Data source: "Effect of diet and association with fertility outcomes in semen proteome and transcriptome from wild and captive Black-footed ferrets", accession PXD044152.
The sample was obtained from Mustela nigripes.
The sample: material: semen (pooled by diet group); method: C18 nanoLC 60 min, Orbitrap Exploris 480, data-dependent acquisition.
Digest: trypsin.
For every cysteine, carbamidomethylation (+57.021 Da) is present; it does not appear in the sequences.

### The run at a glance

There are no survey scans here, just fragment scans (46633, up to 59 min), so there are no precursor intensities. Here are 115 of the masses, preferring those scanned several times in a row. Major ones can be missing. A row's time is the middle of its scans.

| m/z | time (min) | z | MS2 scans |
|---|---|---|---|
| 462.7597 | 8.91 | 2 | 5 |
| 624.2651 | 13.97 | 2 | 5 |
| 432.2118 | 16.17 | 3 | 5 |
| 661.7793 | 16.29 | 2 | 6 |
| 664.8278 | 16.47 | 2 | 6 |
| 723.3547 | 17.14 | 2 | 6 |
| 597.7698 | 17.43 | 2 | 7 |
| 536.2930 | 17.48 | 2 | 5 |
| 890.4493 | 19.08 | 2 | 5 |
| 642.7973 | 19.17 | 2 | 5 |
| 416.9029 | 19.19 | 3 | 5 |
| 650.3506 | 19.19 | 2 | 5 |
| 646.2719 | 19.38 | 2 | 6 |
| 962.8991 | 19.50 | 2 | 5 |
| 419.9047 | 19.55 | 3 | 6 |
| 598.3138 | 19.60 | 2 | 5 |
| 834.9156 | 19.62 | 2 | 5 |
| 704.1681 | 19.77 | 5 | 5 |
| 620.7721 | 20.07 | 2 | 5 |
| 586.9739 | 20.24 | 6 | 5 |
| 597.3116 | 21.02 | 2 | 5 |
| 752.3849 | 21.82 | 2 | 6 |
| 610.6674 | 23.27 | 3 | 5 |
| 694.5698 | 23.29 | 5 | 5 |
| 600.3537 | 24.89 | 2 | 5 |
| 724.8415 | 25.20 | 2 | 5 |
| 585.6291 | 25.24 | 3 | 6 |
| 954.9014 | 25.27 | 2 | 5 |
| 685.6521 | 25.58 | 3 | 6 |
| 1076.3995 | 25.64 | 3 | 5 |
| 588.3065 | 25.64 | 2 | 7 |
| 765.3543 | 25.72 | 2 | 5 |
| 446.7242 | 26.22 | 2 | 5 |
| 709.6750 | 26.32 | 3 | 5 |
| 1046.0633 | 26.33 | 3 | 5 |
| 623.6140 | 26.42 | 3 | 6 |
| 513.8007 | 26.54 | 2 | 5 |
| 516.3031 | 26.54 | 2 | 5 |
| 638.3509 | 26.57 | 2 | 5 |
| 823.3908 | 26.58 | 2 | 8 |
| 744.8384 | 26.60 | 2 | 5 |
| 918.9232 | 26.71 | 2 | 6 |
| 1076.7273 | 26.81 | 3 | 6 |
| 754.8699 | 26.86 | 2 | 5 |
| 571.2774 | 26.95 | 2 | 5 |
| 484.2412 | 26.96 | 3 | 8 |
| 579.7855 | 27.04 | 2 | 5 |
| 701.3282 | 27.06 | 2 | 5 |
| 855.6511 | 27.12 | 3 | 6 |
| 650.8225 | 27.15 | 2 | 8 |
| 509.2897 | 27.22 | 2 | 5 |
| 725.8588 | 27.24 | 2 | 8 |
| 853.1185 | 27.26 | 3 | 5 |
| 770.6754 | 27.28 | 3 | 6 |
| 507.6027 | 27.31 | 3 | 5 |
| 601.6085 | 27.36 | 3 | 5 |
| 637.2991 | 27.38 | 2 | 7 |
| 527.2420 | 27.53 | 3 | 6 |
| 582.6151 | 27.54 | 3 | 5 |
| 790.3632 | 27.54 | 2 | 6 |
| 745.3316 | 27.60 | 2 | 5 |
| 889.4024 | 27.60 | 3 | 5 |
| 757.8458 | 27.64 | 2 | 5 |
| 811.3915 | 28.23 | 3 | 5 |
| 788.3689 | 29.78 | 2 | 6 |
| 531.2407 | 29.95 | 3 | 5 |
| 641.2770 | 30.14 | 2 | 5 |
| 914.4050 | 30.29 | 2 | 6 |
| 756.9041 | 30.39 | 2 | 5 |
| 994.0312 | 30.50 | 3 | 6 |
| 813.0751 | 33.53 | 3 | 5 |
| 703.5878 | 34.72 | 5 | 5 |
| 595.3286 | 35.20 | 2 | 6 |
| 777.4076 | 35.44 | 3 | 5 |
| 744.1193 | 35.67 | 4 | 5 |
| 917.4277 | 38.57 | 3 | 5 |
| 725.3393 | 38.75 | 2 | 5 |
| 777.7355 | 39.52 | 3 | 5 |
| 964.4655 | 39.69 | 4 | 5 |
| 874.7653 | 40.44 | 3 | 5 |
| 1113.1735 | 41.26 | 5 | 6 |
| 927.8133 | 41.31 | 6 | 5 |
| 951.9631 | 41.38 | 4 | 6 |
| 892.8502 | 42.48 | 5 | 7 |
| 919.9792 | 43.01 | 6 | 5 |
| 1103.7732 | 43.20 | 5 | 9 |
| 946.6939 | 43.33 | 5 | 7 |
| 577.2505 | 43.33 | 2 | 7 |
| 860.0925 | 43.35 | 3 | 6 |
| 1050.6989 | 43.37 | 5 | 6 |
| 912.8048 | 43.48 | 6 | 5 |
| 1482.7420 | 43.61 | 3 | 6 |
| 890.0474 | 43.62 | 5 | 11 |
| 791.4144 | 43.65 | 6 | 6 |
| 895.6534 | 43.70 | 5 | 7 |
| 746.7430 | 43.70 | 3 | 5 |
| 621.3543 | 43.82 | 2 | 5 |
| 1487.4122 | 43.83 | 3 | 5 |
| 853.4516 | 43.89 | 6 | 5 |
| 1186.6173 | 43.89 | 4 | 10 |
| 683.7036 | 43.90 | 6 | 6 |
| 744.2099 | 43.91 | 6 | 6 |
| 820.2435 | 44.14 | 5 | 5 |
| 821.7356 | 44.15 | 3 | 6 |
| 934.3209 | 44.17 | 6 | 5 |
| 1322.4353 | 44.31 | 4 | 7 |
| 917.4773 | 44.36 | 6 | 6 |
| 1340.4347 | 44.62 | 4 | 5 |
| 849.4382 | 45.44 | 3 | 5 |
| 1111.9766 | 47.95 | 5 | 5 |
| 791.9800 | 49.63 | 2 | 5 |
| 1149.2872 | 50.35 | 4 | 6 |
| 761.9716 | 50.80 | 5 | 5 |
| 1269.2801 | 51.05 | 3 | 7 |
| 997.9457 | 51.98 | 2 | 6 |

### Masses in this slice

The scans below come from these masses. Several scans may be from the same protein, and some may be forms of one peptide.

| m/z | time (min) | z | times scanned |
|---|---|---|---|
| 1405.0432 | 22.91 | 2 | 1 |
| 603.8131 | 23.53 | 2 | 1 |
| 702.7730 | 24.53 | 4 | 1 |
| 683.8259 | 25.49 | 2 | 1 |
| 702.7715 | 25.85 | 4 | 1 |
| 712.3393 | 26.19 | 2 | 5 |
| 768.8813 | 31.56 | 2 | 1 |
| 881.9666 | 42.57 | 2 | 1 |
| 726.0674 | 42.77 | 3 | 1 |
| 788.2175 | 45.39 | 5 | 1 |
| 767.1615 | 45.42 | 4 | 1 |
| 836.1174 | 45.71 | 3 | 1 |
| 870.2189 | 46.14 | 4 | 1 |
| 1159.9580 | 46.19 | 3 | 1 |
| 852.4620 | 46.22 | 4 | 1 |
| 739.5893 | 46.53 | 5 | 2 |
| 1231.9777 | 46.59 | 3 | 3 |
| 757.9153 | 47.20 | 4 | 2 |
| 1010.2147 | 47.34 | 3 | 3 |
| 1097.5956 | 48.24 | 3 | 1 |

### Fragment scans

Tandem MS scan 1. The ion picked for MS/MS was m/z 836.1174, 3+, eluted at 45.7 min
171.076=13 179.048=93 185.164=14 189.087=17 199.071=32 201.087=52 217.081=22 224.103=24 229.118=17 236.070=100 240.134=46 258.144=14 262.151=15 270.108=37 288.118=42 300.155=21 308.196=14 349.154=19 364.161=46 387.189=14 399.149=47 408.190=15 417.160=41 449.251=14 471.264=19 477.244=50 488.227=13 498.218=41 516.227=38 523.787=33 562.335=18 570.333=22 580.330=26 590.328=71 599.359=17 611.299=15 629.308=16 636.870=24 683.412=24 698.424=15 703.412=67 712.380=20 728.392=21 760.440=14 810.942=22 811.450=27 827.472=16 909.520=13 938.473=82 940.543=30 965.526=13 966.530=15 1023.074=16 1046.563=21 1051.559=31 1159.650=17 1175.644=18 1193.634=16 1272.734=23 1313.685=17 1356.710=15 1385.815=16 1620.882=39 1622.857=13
Ions assigned: 179.05 y_1 +C, 236.07 y_2 +G, 349.15 y_3 +L, 712.38 y_6 +HIL, 938.47 y_8 +PE, 1051.56 y_9 +L, 1313.69 y_11 +YV, 1620.88 y_14 +PPI, 810.94 y_14 2+, 217.08 b_2 +ES, 288.12 b_3 +A, 417.16 b_4 +E, 516.23 b_5 +V, 629.31 b_6 +I, 1193.63 b_11, 1356.71 b_12 +Y, 728.39 b_13 2+ +V, 199.07 b_2-H2O, 270.11 b_3-H2O, 399.15 b_4-H2O, 498.22 b_5-H2O, 611.30 b_6-H2O, 1175.64 b_11-H2O, 189.09 a_2, 201.09 int AE, 229.12 int EV, 240.13 int EK-H2O, 258.14 int EK, 300.16 int AEV, 308.20 int PPI, 364.16 int PEH, 387.19 int SAEV, 477.24 int LPEH, 590.33 int PEHIL, 683.41 int PPIYVL, 703.41 int PEHILL, 811.45 y_14 2+ isotope
Proposed peptide: ESAEVIEKPPIYVLPEHILLGC
Conf.: almost certain
From: WAP domain-containing protein (M3Z1Q0, Mustela putorius)

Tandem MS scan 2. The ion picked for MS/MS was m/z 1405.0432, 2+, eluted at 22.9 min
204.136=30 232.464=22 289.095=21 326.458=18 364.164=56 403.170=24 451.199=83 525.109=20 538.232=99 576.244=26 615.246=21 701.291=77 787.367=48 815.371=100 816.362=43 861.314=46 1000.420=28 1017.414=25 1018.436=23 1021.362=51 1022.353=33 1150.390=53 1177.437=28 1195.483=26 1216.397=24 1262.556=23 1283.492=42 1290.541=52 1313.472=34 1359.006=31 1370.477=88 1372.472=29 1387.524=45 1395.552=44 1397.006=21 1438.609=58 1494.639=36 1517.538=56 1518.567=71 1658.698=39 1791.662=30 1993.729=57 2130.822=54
Ions assigned: 204.14 y_2 +GK, 364.16 y_3 +C, 451.20 y_4 +S, 538.23 y_5 +S, 701.29 y_6 +Y, 861.31 y_7 +C, 1021.36 y_8 +C, 1150.39 y_9 +E, 1313.47 y_10 +Y, 1370.48 y_11 +G, 1517.54 y_12 +F, 403.17 b_3 +NKC, 815.37 b_6 +QFH, 1017.41 b_8 +SD, 1177.44 b_9 +C, 1290.54 b_10 +I, 1494.64 b_12 +FG, 787.37 a_6, 1395.55 p-NH3 2+, 289.10 int CQ
Proposed peptide: NKCQFHSDCIFGYECCYSSCGK isolated at M+2
Conf.: almost certain
From: WAP domain-containing protein (M3Z1Q0, Mustela putorius)

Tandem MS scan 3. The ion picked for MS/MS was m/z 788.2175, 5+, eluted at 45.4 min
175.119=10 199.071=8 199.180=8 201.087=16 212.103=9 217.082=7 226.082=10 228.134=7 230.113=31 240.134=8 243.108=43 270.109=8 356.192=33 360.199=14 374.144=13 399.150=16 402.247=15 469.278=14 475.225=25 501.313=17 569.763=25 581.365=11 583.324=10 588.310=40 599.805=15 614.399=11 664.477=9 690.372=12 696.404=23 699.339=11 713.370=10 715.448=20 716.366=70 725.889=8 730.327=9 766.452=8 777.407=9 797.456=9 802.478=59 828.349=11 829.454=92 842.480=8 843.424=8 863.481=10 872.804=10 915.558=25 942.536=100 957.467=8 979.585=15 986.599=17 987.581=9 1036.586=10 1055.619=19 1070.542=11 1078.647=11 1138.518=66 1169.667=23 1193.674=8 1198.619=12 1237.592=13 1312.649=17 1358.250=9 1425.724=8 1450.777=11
Ions assigned: 828.35 y_6, 1138.52 y_9 +PNV, 569.76 y_9 2+, 1237.59 y_10 +V, 217.08 b_2 +ES, 716.37 y_12-H2O 2+, 199.07 b_2-H2O, 270.11 b_3-H2O, 399.15 b_4-H2O
Proposed peptide: ESAEVIEKPPIYVLPEHILLGCVIVPNVYDCKN(+0.98)K
Conf.: less likely
Other candidates: ESAEVIEKPPIYVLPEHILLGCVIVPN(+0.98)VYDCKNK (less likely)
Localization is not certain.
From: WAP domain-containing protein (M3Z1Q0, Mustela putorius), if the peptide is right

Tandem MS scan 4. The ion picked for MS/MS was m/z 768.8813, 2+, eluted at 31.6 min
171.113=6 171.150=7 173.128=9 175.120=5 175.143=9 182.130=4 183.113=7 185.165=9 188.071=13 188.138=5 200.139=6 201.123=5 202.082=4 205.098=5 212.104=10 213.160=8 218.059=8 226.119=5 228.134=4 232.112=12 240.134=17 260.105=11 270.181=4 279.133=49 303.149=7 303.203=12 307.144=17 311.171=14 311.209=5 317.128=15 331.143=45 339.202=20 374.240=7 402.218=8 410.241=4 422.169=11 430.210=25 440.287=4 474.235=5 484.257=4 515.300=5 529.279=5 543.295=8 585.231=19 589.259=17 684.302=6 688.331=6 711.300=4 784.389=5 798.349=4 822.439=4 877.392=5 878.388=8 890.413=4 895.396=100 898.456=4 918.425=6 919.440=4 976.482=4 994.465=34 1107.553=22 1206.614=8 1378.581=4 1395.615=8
Ions assigned: 307.14 y_2 +CK, 422.17 y_3 +D, 585.23 y_4 +Y, 684.30 y_5 +V, 798.35 y_6 +N, 895.40 y_7 +P, 994.47 y_8 +V, 1107.55 y_9 +I, 1206.61 y_10 +V, 171.11 b_2 +LG, 331.14 b_3 +C, 430.21 b_4 +V, 543.30 b_5 +I, 877.39 y_7-H2O, 303.15 a_3, 402.22 a_4, 515.30 a_5, 185.17 int VI-CO, 212.10 int PN, 213.16 int VI, 218.06 int GC, 232.11 int CV-CO, 260.11 int CV, 311.17 int VPN, 317.13 int GCV, 410.24 int VPNV, 474.24 int PNVY, 589.26 int PNVYD
Proposed peptide: LGCVIVPNVYDCK
Conf.: almost certain
From: WAP domain-containing protein (M3Z1Q0, Mustela putorius)

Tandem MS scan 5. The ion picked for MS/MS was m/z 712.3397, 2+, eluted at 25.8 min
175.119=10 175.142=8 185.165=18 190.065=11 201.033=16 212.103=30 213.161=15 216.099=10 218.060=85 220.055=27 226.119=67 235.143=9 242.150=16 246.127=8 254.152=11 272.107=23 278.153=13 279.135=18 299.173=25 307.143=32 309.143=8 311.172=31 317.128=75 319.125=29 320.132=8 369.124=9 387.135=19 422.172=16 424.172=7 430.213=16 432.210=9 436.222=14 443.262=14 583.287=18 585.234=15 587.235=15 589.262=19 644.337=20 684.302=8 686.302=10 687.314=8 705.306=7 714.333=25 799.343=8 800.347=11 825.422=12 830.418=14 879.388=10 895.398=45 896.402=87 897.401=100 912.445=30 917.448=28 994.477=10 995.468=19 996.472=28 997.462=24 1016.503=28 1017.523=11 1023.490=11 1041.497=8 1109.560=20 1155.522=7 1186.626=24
Against scan 4, this peptide measures about 113.08 Da lighter. The peaks in common include that scan's y_2, y_3, y_4, y_5 and y_7. Moved by the same mass: that scan's b_3 to 218.06 (b_2 here), b_4 to 317.13 (b_3 here), b_5 to 430.21 (b_4 here).
Ions assigned: 307.14 y_2 +CK, 422.17 y_3 +D, 585.23 y_4 +Y, 684.30 y_5 +V, 895.40 y_7 +PN, 218.06 b_2 +GC, 317.13 b_3 +V, 430.21 b_4 +I, 190.07 a_2, 311.17 int VPN, 589.26 int PNVYD
Proposed peptide: GCVIVPNVYDCK
Conf.: almost certain
From: WAP domain-containing protein (M3Z1Q0, Mustela putorius)

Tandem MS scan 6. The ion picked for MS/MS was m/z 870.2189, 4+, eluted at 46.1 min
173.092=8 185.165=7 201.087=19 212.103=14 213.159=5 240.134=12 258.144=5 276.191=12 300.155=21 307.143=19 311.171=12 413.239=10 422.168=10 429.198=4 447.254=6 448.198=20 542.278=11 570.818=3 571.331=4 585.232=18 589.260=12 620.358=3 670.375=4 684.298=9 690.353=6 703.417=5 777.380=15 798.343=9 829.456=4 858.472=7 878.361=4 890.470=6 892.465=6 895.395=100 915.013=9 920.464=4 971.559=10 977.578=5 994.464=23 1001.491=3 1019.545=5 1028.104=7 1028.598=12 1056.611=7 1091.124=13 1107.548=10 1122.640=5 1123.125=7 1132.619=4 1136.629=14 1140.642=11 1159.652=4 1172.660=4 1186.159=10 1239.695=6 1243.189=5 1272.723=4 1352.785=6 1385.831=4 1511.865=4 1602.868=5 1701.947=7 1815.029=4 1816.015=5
Against scan 4, this peptide measures about 1941.10 Da heavier. The peaks in common include that scan's y_2, y_3, y_4, y_5, y_6, y_7, y_8 and y_9.
Ions assigned: 307.14 y_2 +CK, 422.17 y_3 +D, 585.23 y_4 +Y, 684.30 y_5 +V, 798.34 y_6 +N, 895.40 y_7 +P, 448.20 y_7 2+, 994.46 y_8 +V, 1107.55 y_9 +I, 201.09 b_2 +AE, 300.16 b_3 +V, 413.24 b_4 +I, 542.28 b_5 +E, 670.38 b_6 +K, 570.82 b_10 2+, 1239.70 b_11 +V, 620.36 b_11 2+, 1352.79 b_12 +L, 858.47 b_15 2+ +PEH, 915.01 b_16 2+ +I, 971.56 b_17 2+ +L, 1028.10 b_18 2+ +L, 1056.61 b_19 2+ +G, 1136.63 b_20 2+ +C, 1186.16 b_21 2+ +V, 878.36 y_7-NH3, 173.09 a_2, 185.17 int VI-CO, 212.10 int PN, 213.16 int VI, 240.13 int EK-H2O, 258.14 int EK, 311.17 int VPN, 589.26 int PNVYD, 703.42 int PEHILL, 1028.60 b_18 2+ isotope
Proposed peptide: AEVIEKPPIYVLPEHILLGCVIVPNVYDCK
Conf.: almost certain
From: WAP domain-containing protein (M3Z1Q0, Mustela putorius)

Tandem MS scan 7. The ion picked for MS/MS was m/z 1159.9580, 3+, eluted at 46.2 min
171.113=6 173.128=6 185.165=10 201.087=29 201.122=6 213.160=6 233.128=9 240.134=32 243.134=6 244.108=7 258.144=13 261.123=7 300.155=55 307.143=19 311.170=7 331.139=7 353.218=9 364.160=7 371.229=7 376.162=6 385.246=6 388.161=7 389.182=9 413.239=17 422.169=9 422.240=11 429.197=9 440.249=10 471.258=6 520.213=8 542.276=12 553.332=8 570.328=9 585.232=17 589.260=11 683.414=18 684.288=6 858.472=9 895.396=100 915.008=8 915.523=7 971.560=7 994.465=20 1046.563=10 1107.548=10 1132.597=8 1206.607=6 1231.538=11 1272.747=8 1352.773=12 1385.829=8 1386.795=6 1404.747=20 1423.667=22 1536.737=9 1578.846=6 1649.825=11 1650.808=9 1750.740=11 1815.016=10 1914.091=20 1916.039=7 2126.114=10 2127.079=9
Same neutral mass as scan 6, at another charge and at about the same time. Recurring here: that scan's b_16 2+, b_17 2+, y_2, y_3, y_4, y_7, y_8 and y_9.
Ions assigned: 307.14 y_2 +CK, 422.17 y_3 +D, 585.23 y_4 +Y, 895.40 y_7 +PNV, 994.47 y_8 +V, 1107.55 y_9 +I, 1206.61 y_10 +V, 1423.67 y_12 +GC, 1536.74 y_13 +L, 1649.83 y_14 +L, 1404.75 y_24 2+, 201.09 b_2 +AE, 300.16 b_3 +V, 413.24 b_4 +I, 542.28 b_5 +E, 1352.77 b_12, 858.47 b_15 2+ +PEH, 915.01 b_16 2+ +I, 971.56 b_17 2+ +L, 385.25 a_4, 171.11 int LG, 185.17 int VI-CO, 213.16 int VI, 240.13 int EK-H2O, 243.13 int IE, 258.14 int EK, 311.17 int VPN, 353.22 int IEK-H2O, 364.16 int PEH, 371.23 int IEK, 471.26 int PPIY, 570.33 int PPIYV, 589.26 int PNVYD, 683.41 int PPIYVL
Proposed peptide: AEVIEKPPIYVLPEHILLGCVIVPNVYDCK
Conf.: almost certain
From: WAP domain-containing protein (M3Z1Q0, Mustela putorius)

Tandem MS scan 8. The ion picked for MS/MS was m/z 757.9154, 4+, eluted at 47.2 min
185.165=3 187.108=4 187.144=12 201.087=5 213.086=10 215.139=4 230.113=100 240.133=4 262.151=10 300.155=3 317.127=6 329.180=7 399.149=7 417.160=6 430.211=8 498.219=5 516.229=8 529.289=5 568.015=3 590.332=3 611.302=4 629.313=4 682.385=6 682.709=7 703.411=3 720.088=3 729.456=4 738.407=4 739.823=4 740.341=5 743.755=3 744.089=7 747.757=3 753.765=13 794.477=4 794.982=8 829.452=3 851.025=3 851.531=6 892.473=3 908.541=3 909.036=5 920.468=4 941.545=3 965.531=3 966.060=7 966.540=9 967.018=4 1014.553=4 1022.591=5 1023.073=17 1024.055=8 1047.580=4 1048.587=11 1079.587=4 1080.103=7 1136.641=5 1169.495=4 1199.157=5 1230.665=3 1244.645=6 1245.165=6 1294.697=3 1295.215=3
Against scan 1, the neutral mass is about 522.30 Da heavier. Shared peaks include that scan's b_4, b_5 and b_6.
Ions assigned: 230.11 y_2 +PN, 329.18 y_3 +V, 417.16 b_4, 516.23 b_5 +V, 629.31 b_6 +I, 1079.59 b_19 2+, 1244.65 b_22 2+ +LGC, 213.09 y_2-NH3, 966.54 y_17-NH3 2+, 399.15 b_4-H2O, 498.22 b_5-H2O, 611.30 b_6-H2O, 740.34 b_7-H2O, 201.09 int AE, 300.16 int AEV, 317.13 int GCV, 430.21 int LGCV, 703.41 int PEHILL
Proposed peptide: ESAEVIEKPPIYVLPEHILLGCVIVPN
Conf.: highly likely
From: WAP domain-containing protein (M3Z1Q0, Mustela putorius)

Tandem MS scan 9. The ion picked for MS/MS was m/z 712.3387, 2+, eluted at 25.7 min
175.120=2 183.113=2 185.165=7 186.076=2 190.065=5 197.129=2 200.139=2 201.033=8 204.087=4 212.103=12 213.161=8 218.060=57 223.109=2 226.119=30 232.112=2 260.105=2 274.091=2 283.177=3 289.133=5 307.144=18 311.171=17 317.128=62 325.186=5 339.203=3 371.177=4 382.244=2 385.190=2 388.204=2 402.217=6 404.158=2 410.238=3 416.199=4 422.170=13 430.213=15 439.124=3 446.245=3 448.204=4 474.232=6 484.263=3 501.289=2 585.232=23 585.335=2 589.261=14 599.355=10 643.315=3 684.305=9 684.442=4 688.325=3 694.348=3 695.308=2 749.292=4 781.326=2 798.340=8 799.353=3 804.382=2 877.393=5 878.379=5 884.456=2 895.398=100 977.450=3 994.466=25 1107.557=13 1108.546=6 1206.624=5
The same precursor as scan 5 and at about the same time. The peaks in common include scan 5's b_2, b_3, b_4, y_2, y_3, y_4, y_5 and y_7.
Ions assigned: 307.14 y_2 +CK, 422.17 y_3 +D, 585.23 y_4 +Y, 684.31 y_5 +V, 798.34 y_6 +N, 895.40 y_7 +P, 448.20 y_7 2+, 994.47 y_8 +V, 1107.56 y_9 +I, 1206.62 y_10 +V, 218.06 b_2 +GC, 317.13 b_3 +V, 430.21 b_4 +I, 404.16 y_3-H2O, 781.33 y_6-NH3, 877.39 y_7-H2O, 878.38 y_7-NH3, 977.45 y_8-NH3, 190.07 a_2, 289.13 a_3, 402.22 a_4, 185.17 int VI-CO, 197.13 int VP, 212.10 int PN, 213.16 int VI, 232.11 int CV-CO, 260.11 int CV, 311.17 int VPN, 410.24 int VPNV, 474.23 int PNVY, 589.26 int PNVYD, 749.29 int PNVYDC
Proposed peptide: GCVIVPNVYDCK
Conf.: almost certain
From: WAP domain-containing protein (M3Z1Q0, Mustela putorius)

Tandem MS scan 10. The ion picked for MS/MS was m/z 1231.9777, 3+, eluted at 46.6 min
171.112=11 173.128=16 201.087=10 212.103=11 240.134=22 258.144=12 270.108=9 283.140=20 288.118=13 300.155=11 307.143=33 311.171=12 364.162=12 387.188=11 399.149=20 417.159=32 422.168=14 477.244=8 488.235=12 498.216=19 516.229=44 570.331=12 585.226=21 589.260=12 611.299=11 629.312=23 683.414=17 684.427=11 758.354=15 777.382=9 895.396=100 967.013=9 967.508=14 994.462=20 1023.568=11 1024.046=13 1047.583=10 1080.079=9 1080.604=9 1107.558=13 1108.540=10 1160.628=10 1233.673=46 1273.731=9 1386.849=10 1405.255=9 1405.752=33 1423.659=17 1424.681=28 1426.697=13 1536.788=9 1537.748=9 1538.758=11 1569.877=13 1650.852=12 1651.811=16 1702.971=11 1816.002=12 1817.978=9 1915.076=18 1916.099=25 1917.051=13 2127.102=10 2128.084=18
Relative to scan 7, this peptide measures about 216.06 Da heavier. The peaks in common include that scan's y_2, y_3, y_4, y_7, y_8 and y_12. Moved by the same mass: that scan's b_4 to 629.31 (b_6 here).
Ions assigned: 307.14 y_2 +CK, 422.17 y_3 +D, 585.23 y_4 +Y, 895.40 y_7 +PNV, 994.46 y_8 +V, 1423.66 y_12, 288.12 b_3 +ESA, 417.16 b_4 +E, 516.23 b_5 +V, 629.31 b_6 +I, 758.35 b_7 +E, 270.11 b_3-H2O, 399.15 b_4-H2O, 498.22 b_5-H2O, 611.30 b_6-H2O, 488.24 a_5, 300.16 int AEV, 311.17 int VPN, 364.16 int PEH, 387.19 int SAEV, 477.24 int LPEH, 589.26 int PNVYD, 683.41 int PPIYVL
Proposed peptide: ESAEVIEKPPIYVLPEHILLGCVIVPNVYDCK
Conf.: highly likely
From: WAP domain-containing protein (M3Z1Q0, Mustela putorius)

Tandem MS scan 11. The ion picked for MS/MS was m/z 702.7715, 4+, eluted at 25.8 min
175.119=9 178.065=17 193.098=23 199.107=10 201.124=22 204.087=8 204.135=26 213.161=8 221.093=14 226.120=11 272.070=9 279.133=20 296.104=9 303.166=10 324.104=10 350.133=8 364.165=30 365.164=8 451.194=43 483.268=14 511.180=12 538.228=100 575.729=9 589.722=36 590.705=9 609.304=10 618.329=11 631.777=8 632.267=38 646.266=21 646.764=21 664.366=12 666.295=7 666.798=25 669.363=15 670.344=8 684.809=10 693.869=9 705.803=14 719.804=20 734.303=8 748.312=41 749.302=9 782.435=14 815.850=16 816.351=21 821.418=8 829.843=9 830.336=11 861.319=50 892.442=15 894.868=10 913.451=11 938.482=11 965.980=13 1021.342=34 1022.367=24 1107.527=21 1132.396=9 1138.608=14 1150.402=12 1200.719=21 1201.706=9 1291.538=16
Ions assigned: 204.14 y_2 +GK, 364.17 y_3 +C, 451.19 y_4 +S, 538.23 y_5 +S, 861.32 y_7 +CY, 1021.34 y_8 +C, 511.18 y_8 2+, 1150.40 y_9 +E, 816.35 b_6, 589.72 b_9 2+ +SDC, 1291.54 b_10 +I, 646.27 b_10 2+, 719.80 b_11 2+ +F, 748.31 b_12 2+ +G, 829.84 b_13 2+ +Y, 1132.40 y_9-H2O, 226.12 b_2-H2O, 193.10 int GY-CO, 221.09 int GY, 324.10 int CY, 350.13 int GYE, 646.76 b_10 2+ isotope
Proposed peptide: N(+0.98)KCQFHSDCIFGYECCYSSCGK
Conf.: about even
Other candidates: NKCQ(+0.98)FHSDCIFGYECCYSSCGK (about even)
Localization is not certain.
From: WAP domain-containing protein (M3Z1Q0, Mustela putorius)

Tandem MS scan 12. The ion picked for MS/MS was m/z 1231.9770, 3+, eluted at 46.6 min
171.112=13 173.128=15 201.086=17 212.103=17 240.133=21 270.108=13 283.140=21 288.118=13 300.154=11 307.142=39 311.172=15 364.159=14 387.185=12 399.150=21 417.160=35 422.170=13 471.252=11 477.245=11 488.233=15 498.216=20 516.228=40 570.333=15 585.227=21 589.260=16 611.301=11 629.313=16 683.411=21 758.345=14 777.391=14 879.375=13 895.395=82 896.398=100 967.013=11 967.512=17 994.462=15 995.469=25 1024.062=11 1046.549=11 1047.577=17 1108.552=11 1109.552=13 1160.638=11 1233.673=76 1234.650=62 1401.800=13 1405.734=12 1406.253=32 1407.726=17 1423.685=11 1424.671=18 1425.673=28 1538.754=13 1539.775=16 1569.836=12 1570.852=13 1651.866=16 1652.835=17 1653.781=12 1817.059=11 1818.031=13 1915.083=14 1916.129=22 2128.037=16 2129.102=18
Same precursor as scan 10 and at about the same time. Recurring here: that scan's b_4, b_5, b_6, y_2, y_3, y_4, y_7 and y_8.
Ions assigned: 307.14 y_2 +CK, 422.17 y_3 +D, 585.23 y_4 +Y, 895.40 y_7 +PNV, 994.46 y_8 +V, 288.12 b_3 +ESA, 417.16 b_4 +E, 516.23 b_5 +V, 629.31 b_6 +I, 270.11 b_3-H2O, 399.15 b_4-H2O, 498.22 b_5-H2O, 611.30 b_6-H2O, 488.23 a_5, 300.15 int AEV, 311.17 int VPN, 364.16 int PEH, 387.19 int SAEV, 477.25 int LPEH, 589.26 int PNVYD, 683.41 int PPIYVL
Proposed peptide: ESAEVIEKPPIYVLPEHILLGCVIVPNVYDCK
Conf.: highly likely
From: WAP domain-containing protein (M3Z1Q0, Mustela putorius)

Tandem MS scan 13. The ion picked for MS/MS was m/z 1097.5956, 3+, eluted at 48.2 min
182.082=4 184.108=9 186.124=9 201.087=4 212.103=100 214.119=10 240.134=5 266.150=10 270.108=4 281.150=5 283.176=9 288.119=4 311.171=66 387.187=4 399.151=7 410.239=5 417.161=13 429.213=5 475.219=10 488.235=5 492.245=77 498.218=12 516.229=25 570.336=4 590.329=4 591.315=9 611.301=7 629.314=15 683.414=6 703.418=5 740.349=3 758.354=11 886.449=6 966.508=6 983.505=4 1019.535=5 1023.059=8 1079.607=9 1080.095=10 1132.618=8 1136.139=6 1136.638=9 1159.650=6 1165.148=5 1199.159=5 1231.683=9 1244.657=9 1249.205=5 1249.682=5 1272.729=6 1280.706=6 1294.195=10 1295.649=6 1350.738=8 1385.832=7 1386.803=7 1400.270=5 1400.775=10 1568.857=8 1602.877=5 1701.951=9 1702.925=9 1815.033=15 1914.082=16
Against scan 8, this peptide measures about 262.13 Da heavier. Recurring here: scan 8's b_4, b_5, b_6 and b_22 2+. Shifted by that mass: scan 8's y_2 to 492.25 (y_4 here), y_3 to 591.32 (y_5 here).
Ions assigned: 182.08 y_1 +Y, 281.15 y_2 +V, 492.25 y_4 +PN, 591.32 y_5 +V, 288.12 b_3 +ESA, 417.16 b_4 +E, 516.23 b_5 +V, 629.31 b_6 +I, 758.35 b_7 +E, 886.45 b_8 +K, 983.51 b_9 +P, 1568.86 b_14, 966.51 b_17 2+ +PEH, 1023.06 b_18 2+ +I, 1136.14 b_20 2+ +LL, 1244.66 b_22 2+ +GC, 1294.20 b_23 2+ +V, 1350.74 b_24 2+ +I, 1400.27 b_25 2+ +V, 475.22 y_4-NH3, 270.11 b_3-H2O, 399.15 b_4-H2O, 498.22 b_5-H2O, 611.30 b_6-H2O, 740.35 b_7-H2O, 488.24 a_5, 184.11 int PN-CO, 186.12 int NV-CO, 201.09 int AE, 212.10 int PN, 214.12 int NV, 311.17 int VPN, 387.19 int SAEV, 410.24 int VPNV, 590.33 int PEHIL, 683.41 int PPIYVL, 703.42 int PEHILL, 1136.64 b_20 2+ isotope, 1400.78 b_25 2+ isotope
Proposed peptide: ESAEVIEKPPIYVLPEHILLGCVIVPNVY
Conf.: almost certain
From: WAP domain-containing protein (M3Z1Q0, Mustela putorius)

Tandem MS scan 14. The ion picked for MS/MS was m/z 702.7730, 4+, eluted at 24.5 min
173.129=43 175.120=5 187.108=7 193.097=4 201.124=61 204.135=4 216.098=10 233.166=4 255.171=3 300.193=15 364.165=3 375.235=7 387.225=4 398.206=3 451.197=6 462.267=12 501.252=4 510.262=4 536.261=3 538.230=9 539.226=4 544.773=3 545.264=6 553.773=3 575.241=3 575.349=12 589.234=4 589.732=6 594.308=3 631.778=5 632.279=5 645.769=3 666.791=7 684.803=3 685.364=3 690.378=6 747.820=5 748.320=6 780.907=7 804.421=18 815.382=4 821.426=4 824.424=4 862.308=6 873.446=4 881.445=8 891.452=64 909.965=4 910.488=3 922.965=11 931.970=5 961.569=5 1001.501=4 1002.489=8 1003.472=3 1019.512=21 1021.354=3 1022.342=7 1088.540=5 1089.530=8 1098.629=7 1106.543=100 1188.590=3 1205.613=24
Ions assigned: 204.14 y_2 +GK, 364.17 y_3 +C, 451.20 y_4 +S, 538.23 y_5 +S, 1021.35 y_8 +CCY, 589.23 b_9 2+, 645.77 b_10 2+ +I, 747.82 b_12 2+ +FG, 187.11 y_2-NH3, 589.73 b_9 2+ isotope, 748.32 b_12 2+ isotope
Proposed peptide: NKCQFHSDCIFGYECCYSSCGK isolated at M+1
Conf.: more likely than not
From: WAP domain-containing protein (M3Z1Q0, Mustela putorius), if the peptide is right

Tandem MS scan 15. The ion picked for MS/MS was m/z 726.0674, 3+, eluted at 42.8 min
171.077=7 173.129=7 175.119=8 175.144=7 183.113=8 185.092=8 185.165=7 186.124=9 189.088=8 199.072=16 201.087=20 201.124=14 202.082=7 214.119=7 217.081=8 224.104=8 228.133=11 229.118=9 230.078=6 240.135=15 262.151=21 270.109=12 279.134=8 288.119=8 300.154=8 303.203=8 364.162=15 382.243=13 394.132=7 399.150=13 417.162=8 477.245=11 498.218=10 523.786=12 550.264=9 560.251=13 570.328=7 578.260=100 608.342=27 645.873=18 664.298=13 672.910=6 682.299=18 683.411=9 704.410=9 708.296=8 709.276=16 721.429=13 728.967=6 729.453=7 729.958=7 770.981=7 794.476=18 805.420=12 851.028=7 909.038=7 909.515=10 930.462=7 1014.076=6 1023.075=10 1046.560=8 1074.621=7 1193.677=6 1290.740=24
Compared with scan 1, the neutral mass is about 330.15 Da lighter. Shared peaks include scan 1's b_2, b_3 and b_4. Moved by the same mass, divided by the ion's charge: scan 1's y_14 to 1290.74 (y_11 here), y_14 2+ to 645.87 (y_11 2+ here).
Ions assigned: 382.24 y_3 +HIL, 608.34 y_5 +PE, 721.43 y_6 +L, 1193.68 y_10, 1290.74 y_11 +P, 645.87 y_11 2+, 217.08 b_2 +ES, 288.12 b_3 +A, 417.16 b_4 +E, 199.07 b_2-H2O, 270.11 b_3-H2O, 399.15 b_4-H2O, 498.22 b_5-H2O, 189.09 a_2, 300.15 int AEV, 364.16 int PEH, 477.25 int LPEH, 570.33 int PPIYV, 683.41 int PPIYVL
Proposed peptide: ESAEVIEKPPIYVLPEHIL
Conf.: highly likely
From: WAP domain-containing protein (M3Z1Q0, Mustela putorius)

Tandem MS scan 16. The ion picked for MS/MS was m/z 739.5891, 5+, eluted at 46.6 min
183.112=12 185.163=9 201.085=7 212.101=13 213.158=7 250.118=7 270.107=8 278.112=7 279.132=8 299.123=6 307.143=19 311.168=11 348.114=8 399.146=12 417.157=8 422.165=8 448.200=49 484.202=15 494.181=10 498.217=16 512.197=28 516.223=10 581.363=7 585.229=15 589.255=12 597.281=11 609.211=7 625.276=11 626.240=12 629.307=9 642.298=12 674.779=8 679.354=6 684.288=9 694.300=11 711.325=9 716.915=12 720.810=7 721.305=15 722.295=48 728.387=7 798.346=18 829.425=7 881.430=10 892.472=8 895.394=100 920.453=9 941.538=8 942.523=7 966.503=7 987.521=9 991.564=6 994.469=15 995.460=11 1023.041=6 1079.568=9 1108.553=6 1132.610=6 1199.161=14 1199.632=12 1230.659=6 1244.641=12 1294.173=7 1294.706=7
Same neutral mass as scan 12, in a different charge state and at about the same time. The peaks in common include scan 12's b_4, b_5, b_6, y_2, y_3, y_4, y_7 and y_8.
Ions assigned: 307.14 y_2 +CK, 422.17 y_3 +D, 585.23 y_4 +Y, 684.29 y_5 +V, 798.35 y_6 +N, 895.39 y_7 +P, 448.20 y_7 2+, 994.47 y_8 +V, 417.16 b_4, 516.22 b_5 +V, 629.31 b_6 +I, 728.39 b_13 2+, 966.50 b_17 2+, 1023.04 b_18 2+ +I, 1079.57 b_19 2+ +L, 1244.64 b_22 2+ +LGC, 1294.17 b_23 2+ +V, 270.11 b_3-H2O, 399.15 b_4-H2O, 498.22 b_5-H2O, 185.16 int VI-CO, 201.09 int AE, 212.10 int PN, 213.16 int VI, 311.17 int VPN, 589.26 int PNVYD
Proposed peptide: ESAEVIEKPPIYVLPEHILLGCVIVPNVYDCK
Conf.: highly likely
From: WAP domain-containing protein (M3Z1Q0, Mustela putorius)

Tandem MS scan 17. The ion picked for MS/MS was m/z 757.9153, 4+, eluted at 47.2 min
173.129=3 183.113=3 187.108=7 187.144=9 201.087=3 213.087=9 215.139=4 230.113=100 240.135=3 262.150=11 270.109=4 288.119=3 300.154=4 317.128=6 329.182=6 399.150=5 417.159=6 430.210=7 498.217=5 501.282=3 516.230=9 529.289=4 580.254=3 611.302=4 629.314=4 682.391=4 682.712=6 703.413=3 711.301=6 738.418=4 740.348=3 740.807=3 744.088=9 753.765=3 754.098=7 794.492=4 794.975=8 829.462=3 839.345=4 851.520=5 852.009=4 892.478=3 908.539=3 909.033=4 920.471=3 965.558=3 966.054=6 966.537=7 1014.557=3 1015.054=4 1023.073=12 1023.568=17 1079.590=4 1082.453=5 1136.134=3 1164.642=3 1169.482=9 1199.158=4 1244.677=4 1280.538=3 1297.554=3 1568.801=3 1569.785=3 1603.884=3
Same precursor as scan 8 and at about the same time. The peaks in common include scan 8's b_4, b_5, b_6, b_19 2+, y_2 and y_3.
Ions assigned: 230.11 y_2 +PN, 329.18 y_3 +V, 1023.57 y_18 2+, 288.12 b_3 +ESA, 417.16 b_4 +E, 516.23 b_5 +V, 629.31 b_6 +I, 1079.59 b_19 2+, 1136.13 b_20 2+ +L, 1164.64 b_21 2+ +G, 213.09 y_2-NH3, 966.05 y_17-H2O 2+, 966.54 y_17-NH3 2+, 1015.05 y_18-NH3 2+, 270.11 b_3-H2O, 399.15 b_4-H2O, 498.22 b_5-H2O, 611.30 b_6-H2O, 740.35 b_7-H2O, 201.09 int AE, 300.15 int AEV, 317.13 int GCV, 430.21 int LGCV, 703.41 int PEHILL
Proposed peptide: ESAEVIEKPPIYVLPEHILLGCVIVPN
Conf.: highly likely
From: WAP domain-containing protein (M3Z1Q0, Mustela putorius)

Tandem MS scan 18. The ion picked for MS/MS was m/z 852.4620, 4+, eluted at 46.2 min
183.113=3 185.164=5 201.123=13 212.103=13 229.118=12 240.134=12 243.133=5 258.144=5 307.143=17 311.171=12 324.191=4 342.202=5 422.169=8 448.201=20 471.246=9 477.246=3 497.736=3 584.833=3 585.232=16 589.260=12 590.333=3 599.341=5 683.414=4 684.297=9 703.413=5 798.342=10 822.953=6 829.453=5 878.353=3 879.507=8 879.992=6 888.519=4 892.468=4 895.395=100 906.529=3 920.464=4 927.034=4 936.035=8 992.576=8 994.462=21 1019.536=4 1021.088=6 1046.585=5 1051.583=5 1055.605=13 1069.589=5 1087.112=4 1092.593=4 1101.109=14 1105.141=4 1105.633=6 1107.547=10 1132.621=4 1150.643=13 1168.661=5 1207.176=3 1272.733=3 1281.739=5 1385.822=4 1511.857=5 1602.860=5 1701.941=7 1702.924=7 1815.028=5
Against scan 6, the neutral mass is about 71.03 Da lighter. The peaks in common include scan 6's y_3, y_4, y_5, y_6, y_7, y_7 2+, y_8 and y_9. Shifted by that mass, divided by the ion's charge: scan 6's b_4 to 342.20 (b_3 here), b_5 to 471.25 (b_4 here), b_6 to 599.34 (b_5 here), b_11 to 1168.66 (b_10 here), b_11 2+ to 584.83 (b_10 2+ here).
Ions assigned: 307.14 y_2 +CK, 422.17 y_3 +D, 585.23 y_4 +Y, 684.30 y_5 +V, 798.34 y_6 +N, 895.40 y_7 +P, 448.20 y_7 2+, 994.46 y_8 +V, 497.74 y_8 2+, 1107.55 y_9 +I, 229.12 b_2 +EV, 342.20 b_3 +I, 471.25 b_4 +E, 599.34 b_5 +K, 906.53 b_8 +PPI, 1069.59 b_9 +Y, 1168.66 b_10 +V, 584.83 b_10 2+, 1281.74 b_11 +L, 822.95 b_14 2+ +PEH, 936.04 b_16 2+ +IL, 992.58 b_17 2+ +L, 1021.09 b_18 2+ +G, 1101.11 b_19 2+ +C, 1150.64 b_20 2+ +V, 1207.18 b_21 2+ +I, 324.19 b_3-H2O, 888.52 b_8-H2O, 1051.58 b_9-H2O, 927.03 b_16-H2O 2+, 1092.59 b_19-NH3 2+, 201.12 a_2, 212.10 int PN, 240.13 int EK-H2O, 243.13 int IE, 258.14 int EK, 311.17 int VPN, 477.25 int LPEH, 589.26 int PNVYD, 683.41 int PPIYVL, 703.41 int PEHILL
Proposed peptide: EVIEKPPIYVLPEHILLGCVIVPNVYDCK
Conf.: almost certain
From: WAP domain-containing protein (M3Z1Q0, Mustela putorius)

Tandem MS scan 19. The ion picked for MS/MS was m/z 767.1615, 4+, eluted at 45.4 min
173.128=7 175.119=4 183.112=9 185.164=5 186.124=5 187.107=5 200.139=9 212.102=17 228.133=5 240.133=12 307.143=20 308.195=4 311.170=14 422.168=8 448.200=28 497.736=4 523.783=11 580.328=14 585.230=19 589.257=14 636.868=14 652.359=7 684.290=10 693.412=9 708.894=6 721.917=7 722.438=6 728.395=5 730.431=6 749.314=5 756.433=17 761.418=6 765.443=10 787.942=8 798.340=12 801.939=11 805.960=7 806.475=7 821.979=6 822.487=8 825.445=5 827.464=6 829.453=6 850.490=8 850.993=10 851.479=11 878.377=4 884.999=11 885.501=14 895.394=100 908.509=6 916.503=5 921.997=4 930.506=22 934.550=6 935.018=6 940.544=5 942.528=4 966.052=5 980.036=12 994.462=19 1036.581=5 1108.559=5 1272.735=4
Relative to scan 18, this peptide measures about 341.20 Da lighter. Shared peaks include scan 18's y_2, y_3, y_4, y_6, y_7, y_7 2+, y_8 and y_8 2+. Moved by the same mass, divided by the ion's charge: that scan's b_9 to 728.40 (b_6 here), b_10 to 827.46 (b_7 here), b_11 to 940.54 (b_8 here), b_14 2+ to 652.36 (b_11 2+ here), b_16 2+ to 765.44 (b_13 2+ here).
Ions assigned: 307.14 y_2 +CK, 422.17 y_3 +D, 585.23 y_4 +Y, 798.34 y_6 +NV, 895.39 y_7 +P, 448.20 y_7 2+, 994.46 y_8 +V, 497.74 y_8 2+, 728.40 b_6, 827.46 b_7 +V, 940.54 b_8 +L, 652.36 b_11 2+ +PEH, 708.89 b_12 2+ +I, 765.44 b_13 2+ +L, 821.98 b_14 2+ +L, 850.49 b_15 2+ +G, 930.51 b_16 2+ +C, 980.04 b_17 2+ +V, 1036.58 b_18 2+ +I, 878.38 y_7-NH3, 240.13 b_2-H2O, 756.43 b_13-H2O 2+, 922.00 b_16-NH3 2+, 212.10 int PN, 308.20 int PPI, 311.17 int VPN, 589.26 int PNVYD, 822.49 b_14 2+ isotope, 850.99 b_15 2+ isotope
Proposed peptide: EKPPIYVLPEHILLGCVIVPNVYDCK
Conf.: almost certain
From: WAP domain-containing protein (M3Z1Q0, Mustela putorius)

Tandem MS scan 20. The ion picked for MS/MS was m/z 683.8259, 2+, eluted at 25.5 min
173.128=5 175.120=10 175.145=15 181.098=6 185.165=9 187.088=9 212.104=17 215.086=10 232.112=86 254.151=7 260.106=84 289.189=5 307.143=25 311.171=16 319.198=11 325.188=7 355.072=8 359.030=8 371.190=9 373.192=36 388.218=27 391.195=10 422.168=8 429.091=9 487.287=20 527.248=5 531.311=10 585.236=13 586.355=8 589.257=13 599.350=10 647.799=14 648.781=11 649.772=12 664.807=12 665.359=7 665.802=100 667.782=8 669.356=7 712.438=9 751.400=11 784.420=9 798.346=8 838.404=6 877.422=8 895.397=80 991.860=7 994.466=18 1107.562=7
Compared with scan 9, the neutral mass is about 57.03 Da lighter. Shared peaks include scan 9's y_2, y_3, y_4, y_6, y_7, y_8 and y_9. Moved by the same mass: that scan's b_3 to 260.11 (b_2 here), b_4 to 373.19 (b_3 here).
Ions assigned: 307.14 y_2 +CK, 422.17 y_3 +D, 585.24 y_4 +Y, 798.35 y_6 +NV, 895.40 y_7 +P, 994.47 y_8 +V, 1107.56 y_9 +I, 260.11 b_2 +CV, 373.19 b_3 +I, 232.11 a_2, 212.10 int PN, 311.17 int VPN
Proposed peptide: CVIVPNVYDCK
Conf.: almost certain
From: WAP domain-containing protein (M3Z1Q0, Mustela putorius)

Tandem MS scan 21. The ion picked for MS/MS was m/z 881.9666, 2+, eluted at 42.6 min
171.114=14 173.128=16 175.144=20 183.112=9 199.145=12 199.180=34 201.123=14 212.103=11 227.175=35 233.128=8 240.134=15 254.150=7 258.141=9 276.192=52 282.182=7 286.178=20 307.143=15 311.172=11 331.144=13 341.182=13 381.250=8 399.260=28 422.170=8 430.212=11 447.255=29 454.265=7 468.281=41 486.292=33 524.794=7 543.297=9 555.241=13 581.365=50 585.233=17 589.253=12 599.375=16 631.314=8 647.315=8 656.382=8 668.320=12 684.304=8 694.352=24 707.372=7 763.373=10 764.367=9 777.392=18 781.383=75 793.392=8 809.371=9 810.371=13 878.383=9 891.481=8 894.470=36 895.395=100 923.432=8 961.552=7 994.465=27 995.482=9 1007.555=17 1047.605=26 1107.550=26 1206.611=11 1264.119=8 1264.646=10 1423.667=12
Relative to scan 4, the neutral mass is about 226.17 Da heavier. The peaks in common include scan 4's y_2, y_3, y_4, y_5, y_7, y_8, y_9 and y_10. Shifted by that mass: that scan's b_4 to 656.38 (b_6 here).
Ions assigned: 307.14 y_2 +CK, 422.17 y_3 +D, 585.23 y_4 +Y, 684.30 y_5 +V, 895.40 y_7 +PN, 994.47 y_8 +V, 1107.55 y_9 +I, 1206.61 y_10 +V, 1423.67 y_12 +GC, 227.18 b_2 +IL, 656.38 b_6, 199.18 a_2, 311.17 int VPN, 331.14 int LGC, 430.21 int LGCV
Proposed peptide: ILLGCVIVPNVYDCK
Conf.: almost certain
From: WAP domain-containing protein (M3Z1Q0, Mustela putorius)

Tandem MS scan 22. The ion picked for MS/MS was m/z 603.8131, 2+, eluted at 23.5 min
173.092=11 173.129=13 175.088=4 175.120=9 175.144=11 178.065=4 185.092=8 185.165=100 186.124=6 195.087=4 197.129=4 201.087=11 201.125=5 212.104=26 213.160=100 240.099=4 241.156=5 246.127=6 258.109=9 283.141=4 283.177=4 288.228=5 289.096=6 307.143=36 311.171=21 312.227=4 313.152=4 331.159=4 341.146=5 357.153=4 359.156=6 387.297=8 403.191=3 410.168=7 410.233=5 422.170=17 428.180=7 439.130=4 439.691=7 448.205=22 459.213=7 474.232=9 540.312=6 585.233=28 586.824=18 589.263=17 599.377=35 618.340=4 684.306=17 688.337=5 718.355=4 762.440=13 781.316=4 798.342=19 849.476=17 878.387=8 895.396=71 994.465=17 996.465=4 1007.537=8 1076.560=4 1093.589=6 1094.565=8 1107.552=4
Compared with scan 20, this peptide measures about 160.03 Da lighter. Shared peaks include scan 20's y_2, y_3, y_4, y_6, y_7, y_8 and y_9. Moved by the same mass: scan 20's b_3 to 213.16 (b_2 here).
Ions assigned: 307.14 y_2 +CK, 422.17 y_3 +D, 585.23 y_4 +Y, 684.31 y_5 +V, 798.34 y_6 +N, 895.40 y_7 +P, 448.21 y_7 2+, 994.47 y_8 +V, 1107.55 y_9 +I, 213.16 b_2 +VI, 312.23 b_3 +V, 781.32 y_6-NH3, 439.69 y_7-NH3 2+, 185.17 a_2, 197.13 int VP, 212.10 int PN, 311.17 int VPN, 439.13 int YDC, 474.23 int PNVY, 589.26 int PNVYD
Proposed peptide: VIVPNVYDCK
Conf.: almost certain
From: WAP domain-containing protein (M3Z1Q0, Mustela putorius)

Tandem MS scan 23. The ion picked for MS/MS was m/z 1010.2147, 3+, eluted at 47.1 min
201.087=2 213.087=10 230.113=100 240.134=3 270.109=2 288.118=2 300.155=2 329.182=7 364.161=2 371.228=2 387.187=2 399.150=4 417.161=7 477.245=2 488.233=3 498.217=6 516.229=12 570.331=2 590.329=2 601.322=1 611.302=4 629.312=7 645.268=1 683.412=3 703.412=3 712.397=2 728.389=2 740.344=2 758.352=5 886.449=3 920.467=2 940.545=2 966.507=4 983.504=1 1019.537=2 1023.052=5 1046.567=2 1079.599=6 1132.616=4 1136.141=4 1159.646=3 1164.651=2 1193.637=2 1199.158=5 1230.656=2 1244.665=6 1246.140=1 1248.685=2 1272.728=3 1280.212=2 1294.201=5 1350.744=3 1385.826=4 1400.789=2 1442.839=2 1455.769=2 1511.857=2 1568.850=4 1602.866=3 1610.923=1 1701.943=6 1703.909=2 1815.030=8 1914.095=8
The same neutral mass as scan 17, in a different charge state and at about the same time. Shared peaks include scan 17's b_4, b_5, b_6, b_19 2+, b_20 2+, b_21 2+, y_2 and y_3.
Ions assigned: 230.11 y_2 +PN, 329.18 y_3 +V, 288.12 b_3 +ESA, 417.16 b_4 +E, 516.23 b_5 +V, 629.31 b_6 +I, 758.35 b_7 +E, 886.45 b_8 +K, 983.50 b_9 +P, 1193.64 b_11 +PI, 1455.77 b_13 +YV, 728.39 b_13 2+, 1568.85 b_14 +L, 966.51 b_17 2+ +PEH, 1023.05 b_18 2+ +I, 1079.60 b_19 2+ +L, 1136.14 b_20 2+ +L, 1164.65 b_21 2+ +G, 1244.67 b_22 2+ +C, 1294.20 b_23 2+ +V, 1350.74 b_24 2+ +I, 213.09 y_2-NH3, 1248.69 y_22-NH3 2+, 270.11 b_3-H2O, 399.15 b_4-H2O, 498.22 b_5-H2O, 611.30 b_6-H2O, 740.34 b_7-H2O, 488.23 a_5, 601.32 a_6, 201.09 int AE, 300.16 int AEV, 364.16 int PEH, 371.23 int IEK, 387.19 int SAEV, 477.25 int LPEH, 570.33 int PPIYV, 590.33 int PEHIL, 683.41 int PPIYVL, 703.41 int PEHILL
Proposed peptide: ESAEVIEKPPIYVLPEHILLGCVIVPN
Conf.: almost certain
From: WAP domain-containing protein (M3Z1Q0, Mustela putorius)

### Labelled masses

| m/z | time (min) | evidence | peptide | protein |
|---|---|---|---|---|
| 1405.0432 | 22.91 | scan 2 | NKCQFHSDCIFGYECCYSSCGK isolated at M+2 | WAP domain-containing protein (M3Z1Q0) |
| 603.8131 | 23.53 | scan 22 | VIVPNVYDCK | WAP domain-containing protein (M3Z1Q0) |
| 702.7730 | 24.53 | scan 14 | NKCQFHSDCIFGYECCYSSCGK isolated at M+1 (uncertain) | WAP domain-containing protein (M3Z1Q0), if the peptide is right |
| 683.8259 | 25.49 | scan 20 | CVIVPNVYDCK | WAP domain-containing protein (M3Z1Q0) |
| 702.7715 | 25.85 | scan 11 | N(+0.98)KCQFHSDCIFGYECCYSSCGK (site uncertain) | WAP domain-containing protein (M3Z1Q0) |
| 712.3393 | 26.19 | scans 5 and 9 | GCVIVPNVYDCK | WAP domain-containing protein (M3Z1Q0) |
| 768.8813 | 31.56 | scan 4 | LGCVIVPNVYDCK | WAP domain-containing protein (M3Z1Q0) |
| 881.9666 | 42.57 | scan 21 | ILLGCVIVPNVYDCK | WAP domain-containing protein (M3Z1Q0) |
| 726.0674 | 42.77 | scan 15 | ESAEVIEKPPIYVLPEHIL | WAP domain-containing protein (M3Z1Q0) |
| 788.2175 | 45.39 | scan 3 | ESAEVIEKPPIYVLPEHILLGCVIVPNVYDCKN(+0.98)K (only a guess) | WAP domain-containing protein (M3Z1Q0), if the peptide is right |
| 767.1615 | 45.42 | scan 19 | EKPPIYVLPEHILLGCVIVPNVYDCK | WAP domain-containing protein (M3Z1Q0) |
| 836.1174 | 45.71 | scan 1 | ESAEVIEKPPIYVLPEHILLGC | WAP domain-containing protein (M3Z1Q0) |
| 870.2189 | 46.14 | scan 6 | AEVIEKPPIYVLPEHILLGCVIVPNVYDCK | WAP domain-containing protein (M3Z1Q0) |
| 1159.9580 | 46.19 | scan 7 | AEVIEKPPIYVLPEHILLGCVIVPNVYDCK | WAP domain-containing protein (M3Z1Q0) |
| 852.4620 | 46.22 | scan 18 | EVIEKPPIYVLPEHILLGCVIVPNVYDCK | WAP domain-containing protein (M3Z1Q0) |
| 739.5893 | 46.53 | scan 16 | ESAEVIEKPPIYVLPEHILLGCVIVPNVYDCK | WAP domain-containing protein (M3Z1Q0) |
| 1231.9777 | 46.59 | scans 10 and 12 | ESAEVIEKPPIYVLPEHILLGCVIVPNVYDCK | WAP domain-containing protein (M3Z1Q0) |
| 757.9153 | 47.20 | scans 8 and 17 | ESAEVIEKPPIYVLPEHILLGCVIVPN | WAP domain-containing protein (M3Z1Q0) |
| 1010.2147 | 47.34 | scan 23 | ESAEVIEKPPIYVLPEHILLGCVIVPN | WAP domain-containing protein (M3Z1Q0) |
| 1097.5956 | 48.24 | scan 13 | ESAEVIEKPPIYVLPEHILLGCVIVPNVY | WAP domain-containing protein (M3Z1Q0) |

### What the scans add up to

- Scans 1, 2, 4, 5, 6, 7, 8, 9, 10, 11, 12, 13, 15, 16, 17, 18, 19, 20, 21, 22 and 23: 14 peptides of WAP domain-containing protein (M3Z1Q0, Mustela putorius). These scans cover residues 9-62 of its 107 residues. Scans 3 and 14 may belong here too.